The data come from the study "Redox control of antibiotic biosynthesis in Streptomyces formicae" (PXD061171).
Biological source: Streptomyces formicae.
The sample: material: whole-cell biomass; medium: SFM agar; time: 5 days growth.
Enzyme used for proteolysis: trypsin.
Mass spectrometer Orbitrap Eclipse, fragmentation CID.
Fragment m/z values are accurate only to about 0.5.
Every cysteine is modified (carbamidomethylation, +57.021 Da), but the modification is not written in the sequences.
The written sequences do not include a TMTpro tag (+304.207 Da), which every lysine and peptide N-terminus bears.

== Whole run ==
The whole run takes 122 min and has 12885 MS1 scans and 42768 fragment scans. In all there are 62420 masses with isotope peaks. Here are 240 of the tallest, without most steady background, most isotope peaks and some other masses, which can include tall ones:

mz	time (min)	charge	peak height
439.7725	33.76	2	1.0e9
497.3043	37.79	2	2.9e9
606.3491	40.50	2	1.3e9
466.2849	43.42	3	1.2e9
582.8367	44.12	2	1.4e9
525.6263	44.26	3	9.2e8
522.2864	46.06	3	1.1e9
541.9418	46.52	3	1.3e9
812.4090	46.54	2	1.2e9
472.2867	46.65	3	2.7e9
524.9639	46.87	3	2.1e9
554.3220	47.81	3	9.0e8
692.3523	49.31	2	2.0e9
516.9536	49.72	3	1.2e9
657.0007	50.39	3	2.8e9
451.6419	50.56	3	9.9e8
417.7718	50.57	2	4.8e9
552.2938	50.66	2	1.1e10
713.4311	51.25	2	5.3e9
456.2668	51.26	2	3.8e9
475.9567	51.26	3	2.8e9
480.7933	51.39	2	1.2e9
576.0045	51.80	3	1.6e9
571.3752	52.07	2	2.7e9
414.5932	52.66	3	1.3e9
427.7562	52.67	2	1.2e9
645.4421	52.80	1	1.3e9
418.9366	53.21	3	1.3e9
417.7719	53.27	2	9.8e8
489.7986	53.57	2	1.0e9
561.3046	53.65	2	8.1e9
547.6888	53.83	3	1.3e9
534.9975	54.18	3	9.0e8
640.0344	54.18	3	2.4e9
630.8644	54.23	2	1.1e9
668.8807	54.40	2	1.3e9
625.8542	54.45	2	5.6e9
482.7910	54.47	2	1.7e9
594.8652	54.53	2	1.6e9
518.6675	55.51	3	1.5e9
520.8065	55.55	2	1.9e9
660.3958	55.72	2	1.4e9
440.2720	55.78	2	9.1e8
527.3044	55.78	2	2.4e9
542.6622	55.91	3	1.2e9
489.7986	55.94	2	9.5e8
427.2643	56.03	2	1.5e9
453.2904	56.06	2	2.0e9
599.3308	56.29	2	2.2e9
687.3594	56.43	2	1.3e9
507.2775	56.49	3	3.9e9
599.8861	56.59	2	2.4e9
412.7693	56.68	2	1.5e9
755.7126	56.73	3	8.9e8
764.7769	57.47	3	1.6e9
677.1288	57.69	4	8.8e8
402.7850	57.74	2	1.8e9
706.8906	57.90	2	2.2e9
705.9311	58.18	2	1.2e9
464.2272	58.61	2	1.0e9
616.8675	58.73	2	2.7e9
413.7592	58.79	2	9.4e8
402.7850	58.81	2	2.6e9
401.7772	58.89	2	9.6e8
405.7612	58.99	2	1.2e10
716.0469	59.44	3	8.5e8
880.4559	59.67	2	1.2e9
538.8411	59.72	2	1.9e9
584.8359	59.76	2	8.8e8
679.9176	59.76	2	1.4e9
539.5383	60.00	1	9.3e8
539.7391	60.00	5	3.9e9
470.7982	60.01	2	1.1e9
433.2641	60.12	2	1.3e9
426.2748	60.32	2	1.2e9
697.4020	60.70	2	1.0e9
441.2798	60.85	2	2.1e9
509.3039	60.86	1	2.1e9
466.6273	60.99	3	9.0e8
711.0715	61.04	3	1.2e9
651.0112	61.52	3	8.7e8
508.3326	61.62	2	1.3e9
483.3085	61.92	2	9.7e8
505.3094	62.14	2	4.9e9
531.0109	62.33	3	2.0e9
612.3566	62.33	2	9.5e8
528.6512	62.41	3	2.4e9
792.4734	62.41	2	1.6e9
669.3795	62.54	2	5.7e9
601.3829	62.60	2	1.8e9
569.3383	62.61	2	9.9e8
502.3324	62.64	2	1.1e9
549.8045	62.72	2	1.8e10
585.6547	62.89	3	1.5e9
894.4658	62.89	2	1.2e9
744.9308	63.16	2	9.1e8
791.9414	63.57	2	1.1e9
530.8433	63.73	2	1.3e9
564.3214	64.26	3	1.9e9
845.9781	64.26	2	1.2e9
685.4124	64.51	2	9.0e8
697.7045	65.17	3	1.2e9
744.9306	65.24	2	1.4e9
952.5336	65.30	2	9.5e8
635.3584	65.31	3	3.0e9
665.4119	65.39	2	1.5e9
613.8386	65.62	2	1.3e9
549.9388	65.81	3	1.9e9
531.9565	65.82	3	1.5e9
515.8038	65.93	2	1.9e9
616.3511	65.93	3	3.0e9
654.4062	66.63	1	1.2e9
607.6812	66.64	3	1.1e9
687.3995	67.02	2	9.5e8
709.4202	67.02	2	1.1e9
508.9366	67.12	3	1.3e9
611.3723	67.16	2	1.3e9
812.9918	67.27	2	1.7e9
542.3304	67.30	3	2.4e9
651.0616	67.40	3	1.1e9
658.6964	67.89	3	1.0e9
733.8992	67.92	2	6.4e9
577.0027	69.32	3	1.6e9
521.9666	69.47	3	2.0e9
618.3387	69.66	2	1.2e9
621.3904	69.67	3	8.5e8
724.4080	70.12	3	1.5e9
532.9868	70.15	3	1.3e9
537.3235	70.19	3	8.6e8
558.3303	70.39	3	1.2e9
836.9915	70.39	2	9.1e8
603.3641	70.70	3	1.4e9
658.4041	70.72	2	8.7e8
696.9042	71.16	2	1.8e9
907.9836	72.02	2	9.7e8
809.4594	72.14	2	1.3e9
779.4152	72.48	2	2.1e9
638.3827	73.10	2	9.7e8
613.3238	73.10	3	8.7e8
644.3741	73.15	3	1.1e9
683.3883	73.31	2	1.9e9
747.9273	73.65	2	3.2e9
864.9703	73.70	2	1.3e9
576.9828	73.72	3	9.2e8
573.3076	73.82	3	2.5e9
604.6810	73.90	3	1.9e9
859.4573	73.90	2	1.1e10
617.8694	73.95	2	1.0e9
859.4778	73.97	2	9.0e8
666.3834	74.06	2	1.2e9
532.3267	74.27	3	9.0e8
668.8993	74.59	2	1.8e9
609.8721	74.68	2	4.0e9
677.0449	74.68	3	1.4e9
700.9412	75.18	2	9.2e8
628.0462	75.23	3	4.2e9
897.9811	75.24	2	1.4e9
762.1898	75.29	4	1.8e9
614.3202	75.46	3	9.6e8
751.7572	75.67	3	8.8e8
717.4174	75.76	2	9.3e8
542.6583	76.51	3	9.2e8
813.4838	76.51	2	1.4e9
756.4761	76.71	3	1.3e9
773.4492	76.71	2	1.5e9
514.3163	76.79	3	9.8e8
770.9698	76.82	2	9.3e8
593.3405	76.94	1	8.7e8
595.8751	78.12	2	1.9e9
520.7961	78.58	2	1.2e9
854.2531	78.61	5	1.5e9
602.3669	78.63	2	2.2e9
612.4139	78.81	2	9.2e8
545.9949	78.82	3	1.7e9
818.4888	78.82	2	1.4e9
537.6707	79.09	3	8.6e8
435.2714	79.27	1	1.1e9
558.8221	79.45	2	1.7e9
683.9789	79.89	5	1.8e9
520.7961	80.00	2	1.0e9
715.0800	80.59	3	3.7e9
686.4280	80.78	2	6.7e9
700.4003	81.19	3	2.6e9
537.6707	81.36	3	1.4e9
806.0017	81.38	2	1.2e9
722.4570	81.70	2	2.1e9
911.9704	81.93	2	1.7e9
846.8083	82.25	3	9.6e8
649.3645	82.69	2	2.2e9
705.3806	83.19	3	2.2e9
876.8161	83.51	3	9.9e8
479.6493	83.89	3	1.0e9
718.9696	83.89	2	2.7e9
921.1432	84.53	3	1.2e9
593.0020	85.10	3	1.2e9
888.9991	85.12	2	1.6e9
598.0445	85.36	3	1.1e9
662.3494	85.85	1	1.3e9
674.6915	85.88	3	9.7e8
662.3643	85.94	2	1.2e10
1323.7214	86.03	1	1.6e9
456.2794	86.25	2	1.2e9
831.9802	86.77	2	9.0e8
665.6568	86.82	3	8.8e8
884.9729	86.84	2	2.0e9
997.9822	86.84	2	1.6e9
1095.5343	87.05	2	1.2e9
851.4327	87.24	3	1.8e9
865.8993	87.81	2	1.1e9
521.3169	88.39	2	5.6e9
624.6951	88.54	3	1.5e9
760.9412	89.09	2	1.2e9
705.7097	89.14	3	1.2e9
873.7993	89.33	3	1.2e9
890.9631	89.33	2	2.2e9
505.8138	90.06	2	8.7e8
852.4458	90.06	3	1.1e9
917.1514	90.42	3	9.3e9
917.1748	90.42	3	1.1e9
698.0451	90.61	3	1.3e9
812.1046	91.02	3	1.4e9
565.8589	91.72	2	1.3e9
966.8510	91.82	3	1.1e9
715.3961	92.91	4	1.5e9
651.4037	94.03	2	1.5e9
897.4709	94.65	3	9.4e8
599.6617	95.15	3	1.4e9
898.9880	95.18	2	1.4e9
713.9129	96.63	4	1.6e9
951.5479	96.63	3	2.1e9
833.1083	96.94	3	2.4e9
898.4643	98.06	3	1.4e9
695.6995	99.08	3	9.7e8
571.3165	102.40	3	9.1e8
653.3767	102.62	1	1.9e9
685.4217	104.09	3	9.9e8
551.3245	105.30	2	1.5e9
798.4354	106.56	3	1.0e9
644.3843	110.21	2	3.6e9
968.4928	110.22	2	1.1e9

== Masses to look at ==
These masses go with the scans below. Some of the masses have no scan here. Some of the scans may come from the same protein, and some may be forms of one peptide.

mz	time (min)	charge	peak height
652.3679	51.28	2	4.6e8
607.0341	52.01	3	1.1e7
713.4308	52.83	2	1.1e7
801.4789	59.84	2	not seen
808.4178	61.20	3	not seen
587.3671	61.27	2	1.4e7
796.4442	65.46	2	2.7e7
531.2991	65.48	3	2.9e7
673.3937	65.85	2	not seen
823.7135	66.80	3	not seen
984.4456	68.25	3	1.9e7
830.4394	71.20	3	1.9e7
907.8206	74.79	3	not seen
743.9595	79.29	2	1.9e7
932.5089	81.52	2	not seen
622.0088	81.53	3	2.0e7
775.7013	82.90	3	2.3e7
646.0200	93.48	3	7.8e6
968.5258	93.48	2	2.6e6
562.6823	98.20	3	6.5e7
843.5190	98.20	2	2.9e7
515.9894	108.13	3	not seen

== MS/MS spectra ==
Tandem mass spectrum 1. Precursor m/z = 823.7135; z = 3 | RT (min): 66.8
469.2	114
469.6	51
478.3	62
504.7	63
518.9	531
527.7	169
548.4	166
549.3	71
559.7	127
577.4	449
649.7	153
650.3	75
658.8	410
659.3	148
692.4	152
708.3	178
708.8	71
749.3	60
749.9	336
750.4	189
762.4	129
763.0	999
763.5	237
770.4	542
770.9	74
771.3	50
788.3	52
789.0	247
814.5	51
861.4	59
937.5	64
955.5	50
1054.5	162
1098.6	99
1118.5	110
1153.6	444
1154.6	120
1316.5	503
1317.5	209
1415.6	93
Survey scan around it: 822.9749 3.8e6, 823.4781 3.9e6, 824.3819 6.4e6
Peptide call: CQGFGTVVPTPCPECAGDGR (confidence 90%)
Peak labels: b6(2+) (478.3), b7(2+) (527.7), y10(2+) (559.7), b8(2+) (577.4), y12-18(2+) (649.7), b3 (650.3), y12(2+) (658.8), y13(2+) (708.3), y8 (861.4), b6-18 (937.5), b6 (955.5), b7 (1054.5), y10 (1118.5), b8 (1153.6), b8 isotope (1154.6), y12 (1316.5), y12 isotope (1317.5), y13 (1415.6)

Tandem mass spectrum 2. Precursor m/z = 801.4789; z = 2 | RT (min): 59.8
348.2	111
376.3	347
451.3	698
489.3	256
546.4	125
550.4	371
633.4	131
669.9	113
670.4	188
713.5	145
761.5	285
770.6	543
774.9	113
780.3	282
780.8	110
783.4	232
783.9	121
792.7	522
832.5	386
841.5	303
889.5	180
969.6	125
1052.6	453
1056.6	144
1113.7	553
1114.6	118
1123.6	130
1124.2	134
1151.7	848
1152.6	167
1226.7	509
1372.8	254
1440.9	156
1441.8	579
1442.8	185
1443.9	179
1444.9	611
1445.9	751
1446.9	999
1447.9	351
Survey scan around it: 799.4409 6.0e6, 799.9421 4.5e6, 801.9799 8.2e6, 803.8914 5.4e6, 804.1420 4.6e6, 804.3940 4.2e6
Peptide call: ALGSQAGYVK (confidence 99%)
Peak labels: a1 (348.2), b1 (376.3), y1 (451.3), b2 (489.3), b3 (546.4), y2 (550.4), b4 (633.4), y3 (713.5), b5 (761.5), y4 (770.6), prec-18(2+) (792.7), b6 (832.5), y5 (841.5), b7 (889.5), y6 (969.6), b8 (1052.6), y7 (1056.6), y8 (1113.7), y8 isotope (1114.6), b9 (1151.7), b9 isotope (1152.6), y9 (1226.7)

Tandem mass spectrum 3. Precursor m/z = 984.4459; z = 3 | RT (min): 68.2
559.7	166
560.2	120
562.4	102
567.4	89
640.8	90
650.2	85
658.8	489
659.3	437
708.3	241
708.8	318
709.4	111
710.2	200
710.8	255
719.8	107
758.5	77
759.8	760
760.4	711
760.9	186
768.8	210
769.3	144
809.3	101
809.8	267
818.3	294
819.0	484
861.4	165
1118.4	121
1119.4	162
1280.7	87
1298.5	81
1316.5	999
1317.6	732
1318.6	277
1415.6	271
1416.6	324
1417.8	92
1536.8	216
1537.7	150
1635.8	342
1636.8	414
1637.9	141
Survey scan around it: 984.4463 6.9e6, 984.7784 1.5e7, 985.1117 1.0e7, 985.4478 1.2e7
Relative to scan 1, the neutral mass is about 482.20 Da heavier. The peaks in common include that scan's y8, y10, y10(2+), y12, y12(2+), y13 and y13(2+). Moved by the same mass, divided by the ion's charge: that scan's b7 to 1536.8 (b11 here), b8 to 1635.8 (b12 here), b8(2+) to 818.3 (b12(2+) here).
Peptide call: PCPQCQGFGTVVPTPCPECAGDGR (confidence 90%)
Peak labels: y10(2+) (559.7), b2 (562.4), y12-17(2+) or y12-18(2+) (650.2), y12(2+) (658.8), y13(2+) (708.3), b4-18 or b11(2+) (769.3), b12(2+) (818.3), y8 (861.4), y10 (1118.4), y12-18 (1298.5), y12 (1316.5), y12 isotope (1317.6), y13 (1415.6), b11 (1536.8), b11 isotope (1537.7), b12 (1635.8), b12 isotope (1636.8)

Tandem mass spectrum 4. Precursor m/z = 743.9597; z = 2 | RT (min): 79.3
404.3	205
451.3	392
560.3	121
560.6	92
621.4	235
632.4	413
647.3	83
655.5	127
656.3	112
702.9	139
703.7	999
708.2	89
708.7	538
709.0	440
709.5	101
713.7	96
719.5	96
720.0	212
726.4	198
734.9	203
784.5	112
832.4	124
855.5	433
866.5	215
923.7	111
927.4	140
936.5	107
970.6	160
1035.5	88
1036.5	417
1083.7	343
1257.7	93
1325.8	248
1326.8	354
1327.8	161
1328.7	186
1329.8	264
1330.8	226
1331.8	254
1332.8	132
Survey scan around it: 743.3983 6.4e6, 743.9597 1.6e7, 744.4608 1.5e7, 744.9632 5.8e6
Peptide call: VLDAYGLK (confidence 99%)
Peak labels: b1 (404.3), y1 (451.3), y3 (621.4), b3 (632.4), prec-18(2+) (734.9), y4 (784.5), y5 (855.5), b5 (866.5), b6 (923.7), y6 (970.6), b7 (1036.5), y7 (1083.7)

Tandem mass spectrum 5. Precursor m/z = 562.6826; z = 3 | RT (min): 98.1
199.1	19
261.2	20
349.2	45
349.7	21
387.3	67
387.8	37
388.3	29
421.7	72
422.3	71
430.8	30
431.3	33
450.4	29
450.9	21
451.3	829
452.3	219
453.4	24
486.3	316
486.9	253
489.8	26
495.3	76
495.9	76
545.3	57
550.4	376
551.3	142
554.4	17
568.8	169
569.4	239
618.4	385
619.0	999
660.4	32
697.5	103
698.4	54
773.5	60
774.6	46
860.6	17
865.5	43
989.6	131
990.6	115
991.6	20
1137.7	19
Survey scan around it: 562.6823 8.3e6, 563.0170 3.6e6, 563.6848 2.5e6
Peptide call: LIELSEFVK (confidence 99%)
Peak labels: y3(2+) (349.2), b4(2+) (387.3), b5-18(2+) (421.7), b5(2+) (430.8), y1 (451.3), y1 isotope (452.3), b6-18(2+) (486.3), b6(2+) (495.3), y2 (550.4), y2 isotope (551.3), b7(2+) (568.8), b8(2+) (618.4), b3 (660.4), y3 (697.5), y3 isotope (698.4), b4 (773.5), b5 (860.6), b6 (989.6)

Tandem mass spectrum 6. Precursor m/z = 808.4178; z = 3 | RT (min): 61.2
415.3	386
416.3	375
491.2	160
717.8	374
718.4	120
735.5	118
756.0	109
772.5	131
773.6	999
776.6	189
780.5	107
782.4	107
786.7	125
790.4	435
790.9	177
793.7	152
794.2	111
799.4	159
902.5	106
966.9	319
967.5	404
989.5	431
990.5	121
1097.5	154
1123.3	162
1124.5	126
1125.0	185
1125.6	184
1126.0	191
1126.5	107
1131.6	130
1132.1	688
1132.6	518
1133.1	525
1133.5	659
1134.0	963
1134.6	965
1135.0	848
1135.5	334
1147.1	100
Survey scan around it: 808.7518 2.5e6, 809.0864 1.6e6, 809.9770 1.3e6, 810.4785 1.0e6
Peptide call: GEERPTGQFQPGQQGLFSR (confidence 90%)
Peak labels: b2 (491.2), b10(2+) (717.8), y16(2+) (902.5), y17(2+) (966.9), y9 (989.5), y9 isotope (990.5), b18(2+) (1125.0), a8 (1131.6)

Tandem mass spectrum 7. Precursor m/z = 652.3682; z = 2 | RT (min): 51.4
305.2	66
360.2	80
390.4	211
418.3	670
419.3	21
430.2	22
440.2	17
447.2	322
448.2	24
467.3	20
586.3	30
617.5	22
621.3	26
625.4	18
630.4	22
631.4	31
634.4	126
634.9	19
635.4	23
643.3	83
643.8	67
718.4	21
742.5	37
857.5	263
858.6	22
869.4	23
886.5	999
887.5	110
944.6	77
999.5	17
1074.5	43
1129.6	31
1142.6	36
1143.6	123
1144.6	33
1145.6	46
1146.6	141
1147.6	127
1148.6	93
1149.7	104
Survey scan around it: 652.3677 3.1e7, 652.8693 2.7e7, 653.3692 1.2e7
Peptide call: IPAGVDNGTR (confidence 90%); else IPAGVSDGQR (confidence 5%)
The fragments do not clearly separate these candidates.
Peak labels (first sequence): a1 (390.4), b1 (418.3), b1 isotope (419.3), y4-17 (430.2), y4 (447.2), y4 isotope (448.2), b3 (586.3), b4-18 (625.4), y7 (718.4), b5 (742.5), b6 (857.5), b6 isotope (858.6), y9-17 (869.4), y9 (886.5), y9 isotope (887.5), b9 (1129.6)

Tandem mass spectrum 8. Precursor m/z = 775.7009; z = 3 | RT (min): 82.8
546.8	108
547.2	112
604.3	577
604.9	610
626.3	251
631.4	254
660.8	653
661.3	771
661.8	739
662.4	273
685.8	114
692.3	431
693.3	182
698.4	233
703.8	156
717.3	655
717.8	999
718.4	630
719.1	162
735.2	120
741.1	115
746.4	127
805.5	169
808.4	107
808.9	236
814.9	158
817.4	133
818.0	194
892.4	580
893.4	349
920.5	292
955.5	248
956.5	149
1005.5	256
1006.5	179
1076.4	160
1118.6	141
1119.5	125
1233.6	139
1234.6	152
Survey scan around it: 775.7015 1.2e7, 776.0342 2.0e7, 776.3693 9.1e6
Peptide call: YDDAWHDLLLSGCANDR (confidence 99%)
Peak labels: b6(2+) (547.2), b7(2+) (604.3), b8(2+) (661.3), y12(2+) (685.8), y6 (692.3), y6 isotope (693.3), b3 (698.4), b9(2+) (717.8), y14-18(2+) (805.5), b11(2+) (817.4), y8 (892.4), y8 isotope (893.4), y16-18(2+) (920.5), b5 (955.5), b5 isotope (956.5), y9 (1005.5), y9 isotope (1006.5), y10 (1118.6), y10 isotope (1119.5), y11 (1233.6)

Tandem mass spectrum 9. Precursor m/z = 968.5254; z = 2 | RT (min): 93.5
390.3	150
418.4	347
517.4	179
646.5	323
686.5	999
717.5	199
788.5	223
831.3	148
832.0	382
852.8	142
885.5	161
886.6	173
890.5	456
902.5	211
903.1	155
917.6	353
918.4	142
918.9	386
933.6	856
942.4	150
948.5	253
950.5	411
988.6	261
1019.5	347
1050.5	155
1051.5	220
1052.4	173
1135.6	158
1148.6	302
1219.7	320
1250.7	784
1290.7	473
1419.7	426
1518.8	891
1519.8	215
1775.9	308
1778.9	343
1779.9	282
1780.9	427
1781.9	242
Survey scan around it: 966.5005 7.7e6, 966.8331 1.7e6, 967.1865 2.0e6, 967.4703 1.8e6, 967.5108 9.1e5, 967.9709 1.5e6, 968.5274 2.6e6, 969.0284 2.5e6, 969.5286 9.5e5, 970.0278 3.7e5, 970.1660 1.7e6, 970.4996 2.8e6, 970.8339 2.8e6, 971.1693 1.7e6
Peptide call: IVEAAEAFDAGAQALR (confidence 99%)
Peak labels: a1 (390.3), b1 (418.4), b2 (517.4), b3 (646.5), y7 (686.5), b4 (717.5), b5 (788.5), b6 (917.6), b6 isotope (918.4), y9 (948.5), b7 (988.6), y10 (1019.5), b8 (1135.6), y11 (1148.6), y12 (1219.7), b9 (1250.7), y13 (1290.7), y14 (1419.7), y15 (1518.8), y15 isotope (1519.8)

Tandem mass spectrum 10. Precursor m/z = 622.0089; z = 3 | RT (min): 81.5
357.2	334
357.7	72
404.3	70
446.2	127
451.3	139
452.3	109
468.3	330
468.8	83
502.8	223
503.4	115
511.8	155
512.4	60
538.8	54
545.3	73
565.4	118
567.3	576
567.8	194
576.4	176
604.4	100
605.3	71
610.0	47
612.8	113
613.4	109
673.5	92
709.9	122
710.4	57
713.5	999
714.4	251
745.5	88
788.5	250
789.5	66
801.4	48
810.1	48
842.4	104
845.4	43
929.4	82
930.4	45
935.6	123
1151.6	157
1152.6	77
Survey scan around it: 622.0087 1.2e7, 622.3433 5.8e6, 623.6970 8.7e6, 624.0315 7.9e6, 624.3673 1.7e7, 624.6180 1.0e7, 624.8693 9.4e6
Peptide call: VVGLDFSEPAVEAAR (confidence 99%)
Peak labels: y7(2+) (357.2), b1 (404.3), y4 (446.2), b6(2+) (468.3), b7-18(2+) (502.8), b2 (503.4), b7(2+) (511.8), y10(2+) (538.8), y5 (545.3), b8-18(2+) (567.3), b8(2+) (576.4), b4 (673.5), b11(2+) (709.9), y7 (713.5), y7 isotope (714.4), b5 (788.5), b5 isotope (789.5), b13(2+) (810.1), y8 (842.4), b14(2+) (845.4), y9 (929.4), y9 isotope (930.4), b6 (935.6), b8 (1151.6), b8 isotope (1152.6)

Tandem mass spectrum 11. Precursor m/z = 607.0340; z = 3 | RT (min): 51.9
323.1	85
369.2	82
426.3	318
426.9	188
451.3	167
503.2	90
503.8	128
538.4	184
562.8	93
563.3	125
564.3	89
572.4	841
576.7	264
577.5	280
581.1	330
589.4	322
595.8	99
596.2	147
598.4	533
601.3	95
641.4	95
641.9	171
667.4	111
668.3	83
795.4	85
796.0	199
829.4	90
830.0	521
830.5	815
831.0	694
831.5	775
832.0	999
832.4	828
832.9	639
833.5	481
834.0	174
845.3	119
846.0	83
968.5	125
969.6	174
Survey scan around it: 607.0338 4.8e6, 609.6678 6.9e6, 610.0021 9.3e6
Peptide call: KNPGFESK (confidence 90%)
Peak labels: b1(2+) (369.2), b2(2+) (426.3), y1 (451.3), b4(2+) (503.2), y2 (538.4), b5(2+) (576.7), prec-18(3+) (601.3), b6(2+) (641.9), y3 (667.4), y6 (968.5)

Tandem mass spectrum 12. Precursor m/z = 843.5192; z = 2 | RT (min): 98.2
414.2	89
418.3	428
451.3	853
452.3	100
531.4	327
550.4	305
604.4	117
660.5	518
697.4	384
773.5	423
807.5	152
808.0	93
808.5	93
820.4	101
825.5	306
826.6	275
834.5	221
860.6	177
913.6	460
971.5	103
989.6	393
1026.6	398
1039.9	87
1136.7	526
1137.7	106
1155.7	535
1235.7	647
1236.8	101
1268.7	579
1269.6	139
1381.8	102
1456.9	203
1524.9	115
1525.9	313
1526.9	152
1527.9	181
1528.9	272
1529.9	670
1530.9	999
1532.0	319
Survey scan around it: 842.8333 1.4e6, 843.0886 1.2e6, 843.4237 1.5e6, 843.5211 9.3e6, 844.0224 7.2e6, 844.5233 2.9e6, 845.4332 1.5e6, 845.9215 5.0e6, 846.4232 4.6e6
The same neutral mass as scan 5, at another charge and at about the same time. Shared peaks include that scan's b3, b4, b5, b6, y1, y2 and y3.
Peptide call: LIELSEFVK (confidence 99%)
Peak labels: y4(2+) (414.2), b1 (418.3), y1 (451.3), y1 isotope (452.3), b2 (531.4), y2 (550.4), b3 (660.5), y3 (697.4), b4 (773.5), y4 (826.6), prec-18(2+) (834.5), b5 (860.6), y5 (913.6), b6-18 (971.5), b6 (989.6), y6 (1026.6), b7 (1136.7), y7 (1155.7), b8 (1235.7), b8 isotope (1236.8), y8 (1268.7), y8 isotope (1269.6)

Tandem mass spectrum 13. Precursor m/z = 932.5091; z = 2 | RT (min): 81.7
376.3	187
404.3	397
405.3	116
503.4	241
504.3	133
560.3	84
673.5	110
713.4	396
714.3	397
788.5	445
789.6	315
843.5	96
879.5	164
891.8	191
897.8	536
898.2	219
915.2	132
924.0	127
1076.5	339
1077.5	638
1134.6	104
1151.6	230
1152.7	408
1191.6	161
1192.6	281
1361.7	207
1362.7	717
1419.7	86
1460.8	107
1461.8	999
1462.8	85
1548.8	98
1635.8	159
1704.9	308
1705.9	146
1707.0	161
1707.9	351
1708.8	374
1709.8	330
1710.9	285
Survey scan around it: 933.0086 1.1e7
Same neutral mass as scan 10, in a different charge state and at about the same time. Recurring here: that scan's b1, b2, b4, b5, b8 and y7.
Peptide call: VVGLDFSEPAVEAAR (confidence 90%)
Peak labels: a1 (376.3), b1 (404.3), b1 isotope (405.3), b2 (503.4), b3 (560.3), b4 (673.5), y7 (713.4), b5 (788.5), y10 (1076.5), b8-17 (1134.6), b8 (1151.6), y11 (1191.6), y13 (1361.7), y14 (1460.8)

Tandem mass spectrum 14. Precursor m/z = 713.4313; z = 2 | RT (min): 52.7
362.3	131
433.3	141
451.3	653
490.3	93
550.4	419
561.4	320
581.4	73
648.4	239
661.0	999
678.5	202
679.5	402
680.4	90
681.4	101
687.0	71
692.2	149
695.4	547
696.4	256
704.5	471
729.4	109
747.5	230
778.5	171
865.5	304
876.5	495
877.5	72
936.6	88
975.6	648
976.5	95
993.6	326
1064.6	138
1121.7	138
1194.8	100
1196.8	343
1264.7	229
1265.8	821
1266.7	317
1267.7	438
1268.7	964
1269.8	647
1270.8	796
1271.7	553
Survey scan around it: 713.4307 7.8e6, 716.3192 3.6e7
Peptide call: GAGASVEVK (confidence 99%)
Peak labels: b1 (362.3), b2 (433.3), y1 (451.3), b3 (490.3), y2 (550.4), b4 (561.4), b5 (648.4), y3 (679.5), y3 isotope (680.4), prec-18(2+) (704.5), b6-18 (729.4), b6 (747.5), y4 (778.5), y5 (865.5), b7 (876.5), b7 isotope (877.5), y6 (936.6), b8 (975.6), b8 isotope (976.5), y7 (993.6), y8 (1064.6)

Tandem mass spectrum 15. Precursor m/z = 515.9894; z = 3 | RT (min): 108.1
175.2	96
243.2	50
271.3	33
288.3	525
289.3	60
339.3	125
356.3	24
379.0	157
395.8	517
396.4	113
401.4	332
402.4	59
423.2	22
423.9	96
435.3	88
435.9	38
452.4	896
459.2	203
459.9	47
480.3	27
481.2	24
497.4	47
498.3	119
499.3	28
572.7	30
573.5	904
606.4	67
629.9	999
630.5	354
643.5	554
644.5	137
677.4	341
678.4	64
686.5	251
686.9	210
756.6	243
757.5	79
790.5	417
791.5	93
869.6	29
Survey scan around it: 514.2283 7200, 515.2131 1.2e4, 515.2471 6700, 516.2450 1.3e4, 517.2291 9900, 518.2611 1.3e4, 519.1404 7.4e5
Peptide call: TEAALLELLLR (confidence 99%)
Peak labels: y1 (175.2), y2-17 (271.3), y2 (288.3), b4(2+) (339.3), y6(2+) (379.0), b5(2+) (395.8), y3 (401.4), y3 isotope (402.4), y7(2+) (435.3), b6(2+) (452.4), b8(2+) (573.5), b3 (606.4), b9(2+) (629.9), y5 (643.5), y5 isotope (644.5), b4 (677.4), b4 isotope (678.4), b10(2+) (686.5), y6 (756.6), y6 isotope (757.5), b5 (790.5), b5 isotope (791.5), y7 (869.6)

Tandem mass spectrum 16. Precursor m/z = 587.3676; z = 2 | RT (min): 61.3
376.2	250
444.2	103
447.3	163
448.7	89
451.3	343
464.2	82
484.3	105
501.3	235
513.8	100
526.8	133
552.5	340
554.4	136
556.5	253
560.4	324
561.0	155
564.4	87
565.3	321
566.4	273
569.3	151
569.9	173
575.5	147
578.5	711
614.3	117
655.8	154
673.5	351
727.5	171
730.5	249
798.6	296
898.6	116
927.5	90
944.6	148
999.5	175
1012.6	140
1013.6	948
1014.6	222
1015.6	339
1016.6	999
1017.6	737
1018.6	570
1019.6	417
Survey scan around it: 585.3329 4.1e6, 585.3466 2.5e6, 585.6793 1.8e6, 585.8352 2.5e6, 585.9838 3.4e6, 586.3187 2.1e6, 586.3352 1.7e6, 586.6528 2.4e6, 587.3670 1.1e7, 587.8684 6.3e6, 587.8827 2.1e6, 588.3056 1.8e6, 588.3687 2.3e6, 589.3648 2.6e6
Peptide call: AALLGPATR (confidence 99%)
Peak labels: b1 (376.2), y4 (444.2), b2 (447.3), y5-17 (484.3), y5 (501.3), b3 (560.4), prec-18(2+) (578.5), y6 (614.3), b4 (673.5), y7 (727.5), b5 (730.5), y8 (798.6), b7 (898.6), b8 (999.5)

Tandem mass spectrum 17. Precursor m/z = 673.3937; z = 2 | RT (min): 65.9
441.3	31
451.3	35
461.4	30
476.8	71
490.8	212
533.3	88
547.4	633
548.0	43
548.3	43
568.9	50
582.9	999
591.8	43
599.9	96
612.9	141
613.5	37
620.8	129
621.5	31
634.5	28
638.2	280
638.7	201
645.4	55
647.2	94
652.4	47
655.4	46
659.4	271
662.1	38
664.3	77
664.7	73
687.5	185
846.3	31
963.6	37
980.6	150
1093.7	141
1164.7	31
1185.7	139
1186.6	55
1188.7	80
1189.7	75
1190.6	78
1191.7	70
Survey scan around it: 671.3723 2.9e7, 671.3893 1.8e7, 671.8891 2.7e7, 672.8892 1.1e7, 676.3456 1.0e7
Peptide call: RPEPPVIAY (confidence 99%)
Peak labels: b1 (461.4), b6(2+) (490.8), b7(2+) (547.4), b8(2+) (582.9), y6 or a3 (659.4), b3 (687.5), b6-17 (963.6), b6 (980.6), b7 (1093.7), b8 (1164.7)

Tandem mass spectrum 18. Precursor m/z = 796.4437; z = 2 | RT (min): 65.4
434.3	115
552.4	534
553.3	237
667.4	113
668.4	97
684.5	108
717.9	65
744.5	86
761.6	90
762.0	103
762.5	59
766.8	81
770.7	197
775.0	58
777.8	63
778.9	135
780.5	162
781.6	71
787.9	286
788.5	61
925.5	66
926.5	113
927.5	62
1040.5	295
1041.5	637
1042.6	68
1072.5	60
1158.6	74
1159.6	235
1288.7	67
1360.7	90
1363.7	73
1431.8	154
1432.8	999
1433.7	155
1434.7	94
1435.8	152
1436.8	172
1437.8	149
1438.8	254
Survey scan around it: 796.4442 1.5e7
Peptide call: ESGSFLDTK (confidence 99%)
Peak labels: b1 (434.3), y2 (552.4), y2 isotope (553.3), y3 (667.4), y4 (780.5), y4 isotope (781.6), b6 (925.5), b7 (1040.5), y8 (1158.6)

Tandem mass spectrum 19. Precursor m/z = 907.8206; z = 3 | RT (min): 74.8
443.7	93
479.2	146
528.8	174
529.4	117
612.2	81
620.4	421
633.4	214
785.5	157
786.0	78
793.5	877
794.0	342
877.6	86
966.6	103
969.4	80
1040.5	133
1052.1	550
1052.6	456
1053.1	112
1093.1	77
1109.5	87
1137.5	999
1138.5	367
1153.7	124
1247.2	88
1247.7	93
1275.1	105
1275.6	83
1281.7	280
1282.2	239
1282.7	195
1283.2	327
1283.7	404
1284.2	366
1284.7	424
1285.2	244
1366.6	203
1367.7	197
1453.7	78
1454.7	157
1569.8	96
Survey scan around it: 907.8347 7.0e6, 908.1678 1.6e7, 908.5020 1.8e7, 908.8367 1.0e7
Peptide call: GGDVPVGAVVLSPDGTTLAVGHNER (confidence 60%)
Peak labels: b9(2+) (528.8), y5 (612.2), b4 (633.4), y8-18 (877.6), y11-17 or b10-18 (1137.5), y13 (1366.6), y13 isotope (1367.7), y14 (1453.7)

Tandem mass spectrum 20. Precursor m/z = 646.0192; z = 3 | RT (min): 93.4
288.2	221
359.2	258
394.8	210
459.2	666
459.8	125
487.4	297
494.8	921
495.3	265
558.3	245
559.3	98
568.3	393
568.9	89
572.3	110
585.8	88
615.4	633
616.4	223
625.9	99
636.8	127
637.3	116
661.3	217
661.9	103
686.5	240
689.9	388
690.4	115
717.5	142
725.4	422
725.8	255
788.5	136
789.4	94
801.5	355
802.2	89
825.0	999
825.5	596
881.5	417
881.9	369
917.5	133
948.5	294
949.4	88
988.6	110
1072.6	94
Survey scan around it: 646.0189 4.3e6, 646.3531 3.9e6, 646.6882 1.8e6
The same neutral mass as scan 9, in a different charge state and at about the same time. Recurring here: that scan's b4, b5, b6, b7, y7 and y9.
Peptide call: IVEAAEAFDAGAQALR (confidence 99%)
Peak labels: y2 (288.2), y3 (359.2), y4 (487.4), b7(2+) (494.8), y5 (558.3), y5 isotope (559.3), b8(2+) (568.3), y6 (615.4), y6 isotope (616.4), b9(2+) (625.9), y13-18(2+) (636.8), b10(2+) (661.3), y7 (686.5), b11(2+) (689.9), b4 (717.5), b12(2+) (725.4), b5 (788.5), y8 (801.5), b14(2+) (825.0), b15(2+) (881.5), b6 (917.5), y9 (948.5), y9 isotope (949.4), b7 (988.6)

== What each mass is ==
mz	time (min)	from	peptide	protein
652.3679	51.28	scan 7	IPAGVDNGTR	dnaJ
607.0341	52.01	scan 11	KNPGFESK	Glycine betaine ABC transport system, permease/glycine betaine-binding protein OpuABC (A0A291Q4I4)
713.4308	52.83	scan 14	GAGASVEVK	rplL
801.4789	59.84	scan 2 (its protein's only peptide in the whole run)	ALGSQAGYVK	Myo-inositol 2-dehydrogenase (A0A291Q973) (rests on one peptide)
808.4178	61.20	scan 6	GEERPTGQFQPGQQGLFSR	dnaJ
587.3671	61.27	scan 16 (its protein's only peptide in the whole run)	AALLGPATR	Putative ppGpp synthetase/hydrolase (A0A291QGU5) (rests on one peptide)
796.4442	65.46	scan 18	ESGSFLDTK	Uncharacterized protein (A0A291Q2N8)
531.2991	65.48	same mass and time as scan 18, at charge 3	ESGSFLDTK	Uncharacterized protein (A0A291Q2N8)
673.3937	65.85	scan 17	RPEPPVIAY	Uncharacterized protein (A0A291Q2N8)
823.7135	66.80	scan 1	CQGFGTVVPTPCPECAGDGR	dnaJ
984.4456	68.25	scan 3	PCPQCQGFGTVVPTPCPECAGDGR	dnaJ
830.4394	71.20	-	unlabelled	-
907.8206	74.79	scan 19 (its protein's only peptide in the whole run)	GGDVPVGAVVLSPDGTTLAVGHNER (uncertain)	tadA, if the peptide is right (rests on one peptide)
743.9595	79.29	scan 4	VLDAYGLK	Glycine betaine ABC transport system, permease/glycine betaine-binding protein OpuABC (A0A291Q4I4)
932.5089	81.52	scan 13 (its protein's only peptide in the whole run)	VVGLDFSEPAVEAAR	Class I SAM-dependent methyltransferase (A0ABY3WCV1) (rests on one peptide)
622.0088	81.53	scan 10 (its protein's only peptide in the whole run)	VVGLDFSEPAVEAAR	Class I SAM-dependent methyltransferase (A0ABY3WCV1) (rests on one peptide)
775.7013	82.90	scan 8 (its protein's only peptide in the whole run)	YDDAWHDLLLSGCANDR	Transcriptional regulator, GntR family (A0A291QN26) (rests on one peptide)
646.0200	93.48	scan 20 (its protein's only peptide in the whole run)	IVEAAEAFDAGAQALR	Transcriptional regulator, LysR family (A0A291Q4K2) (rests on one peptide)
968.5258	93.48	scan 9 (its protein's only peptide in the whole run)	IVEAAEAFDAGAQALR	Transcriptional regulator, LysR family (A0A291Q4K2) (rests on one peptide)
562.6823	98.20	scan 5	LIELSEFVK	rplL
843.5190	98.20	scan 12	LIELSEFVK	rplL
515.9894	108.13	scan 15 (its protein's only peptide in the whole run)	TEAALLELLLR	Tricarboxylate transport transcriptional regulator TctD (A0A291QFS0) (rests on one peptide)

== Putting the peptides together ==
- Scans 1, 3, 6 and 7: 4 peptides of Chaperone protein DnaJ (dnaJ, A0ABY3WR11). These scans cover residues 187-210, 221-230 and 354-372 of its 380 residues.
- Scans 4 and 11: 2 peptides of Glycine betaine ABC transport system, permease/glycine betaine-binding protein OpuABC (KY5_1420c, A0A291Q4I4). These scans cover residues 466-473 and 857-864 of its 869 residues.
- Scans 5, 12 and 14: 2 peptides of Large ribosomal subunit protein bL12 (rplL, A0A291QEC0). These scans cover residues 18-26 and 120-128 of its 128 residues.
- Scans 17 and 18: 2 peptides of Uncharacterized protein (KY5_0716, A0A291Q2N8). These scans cover residues 709-717 and 1044-1052 of its 1379 residues.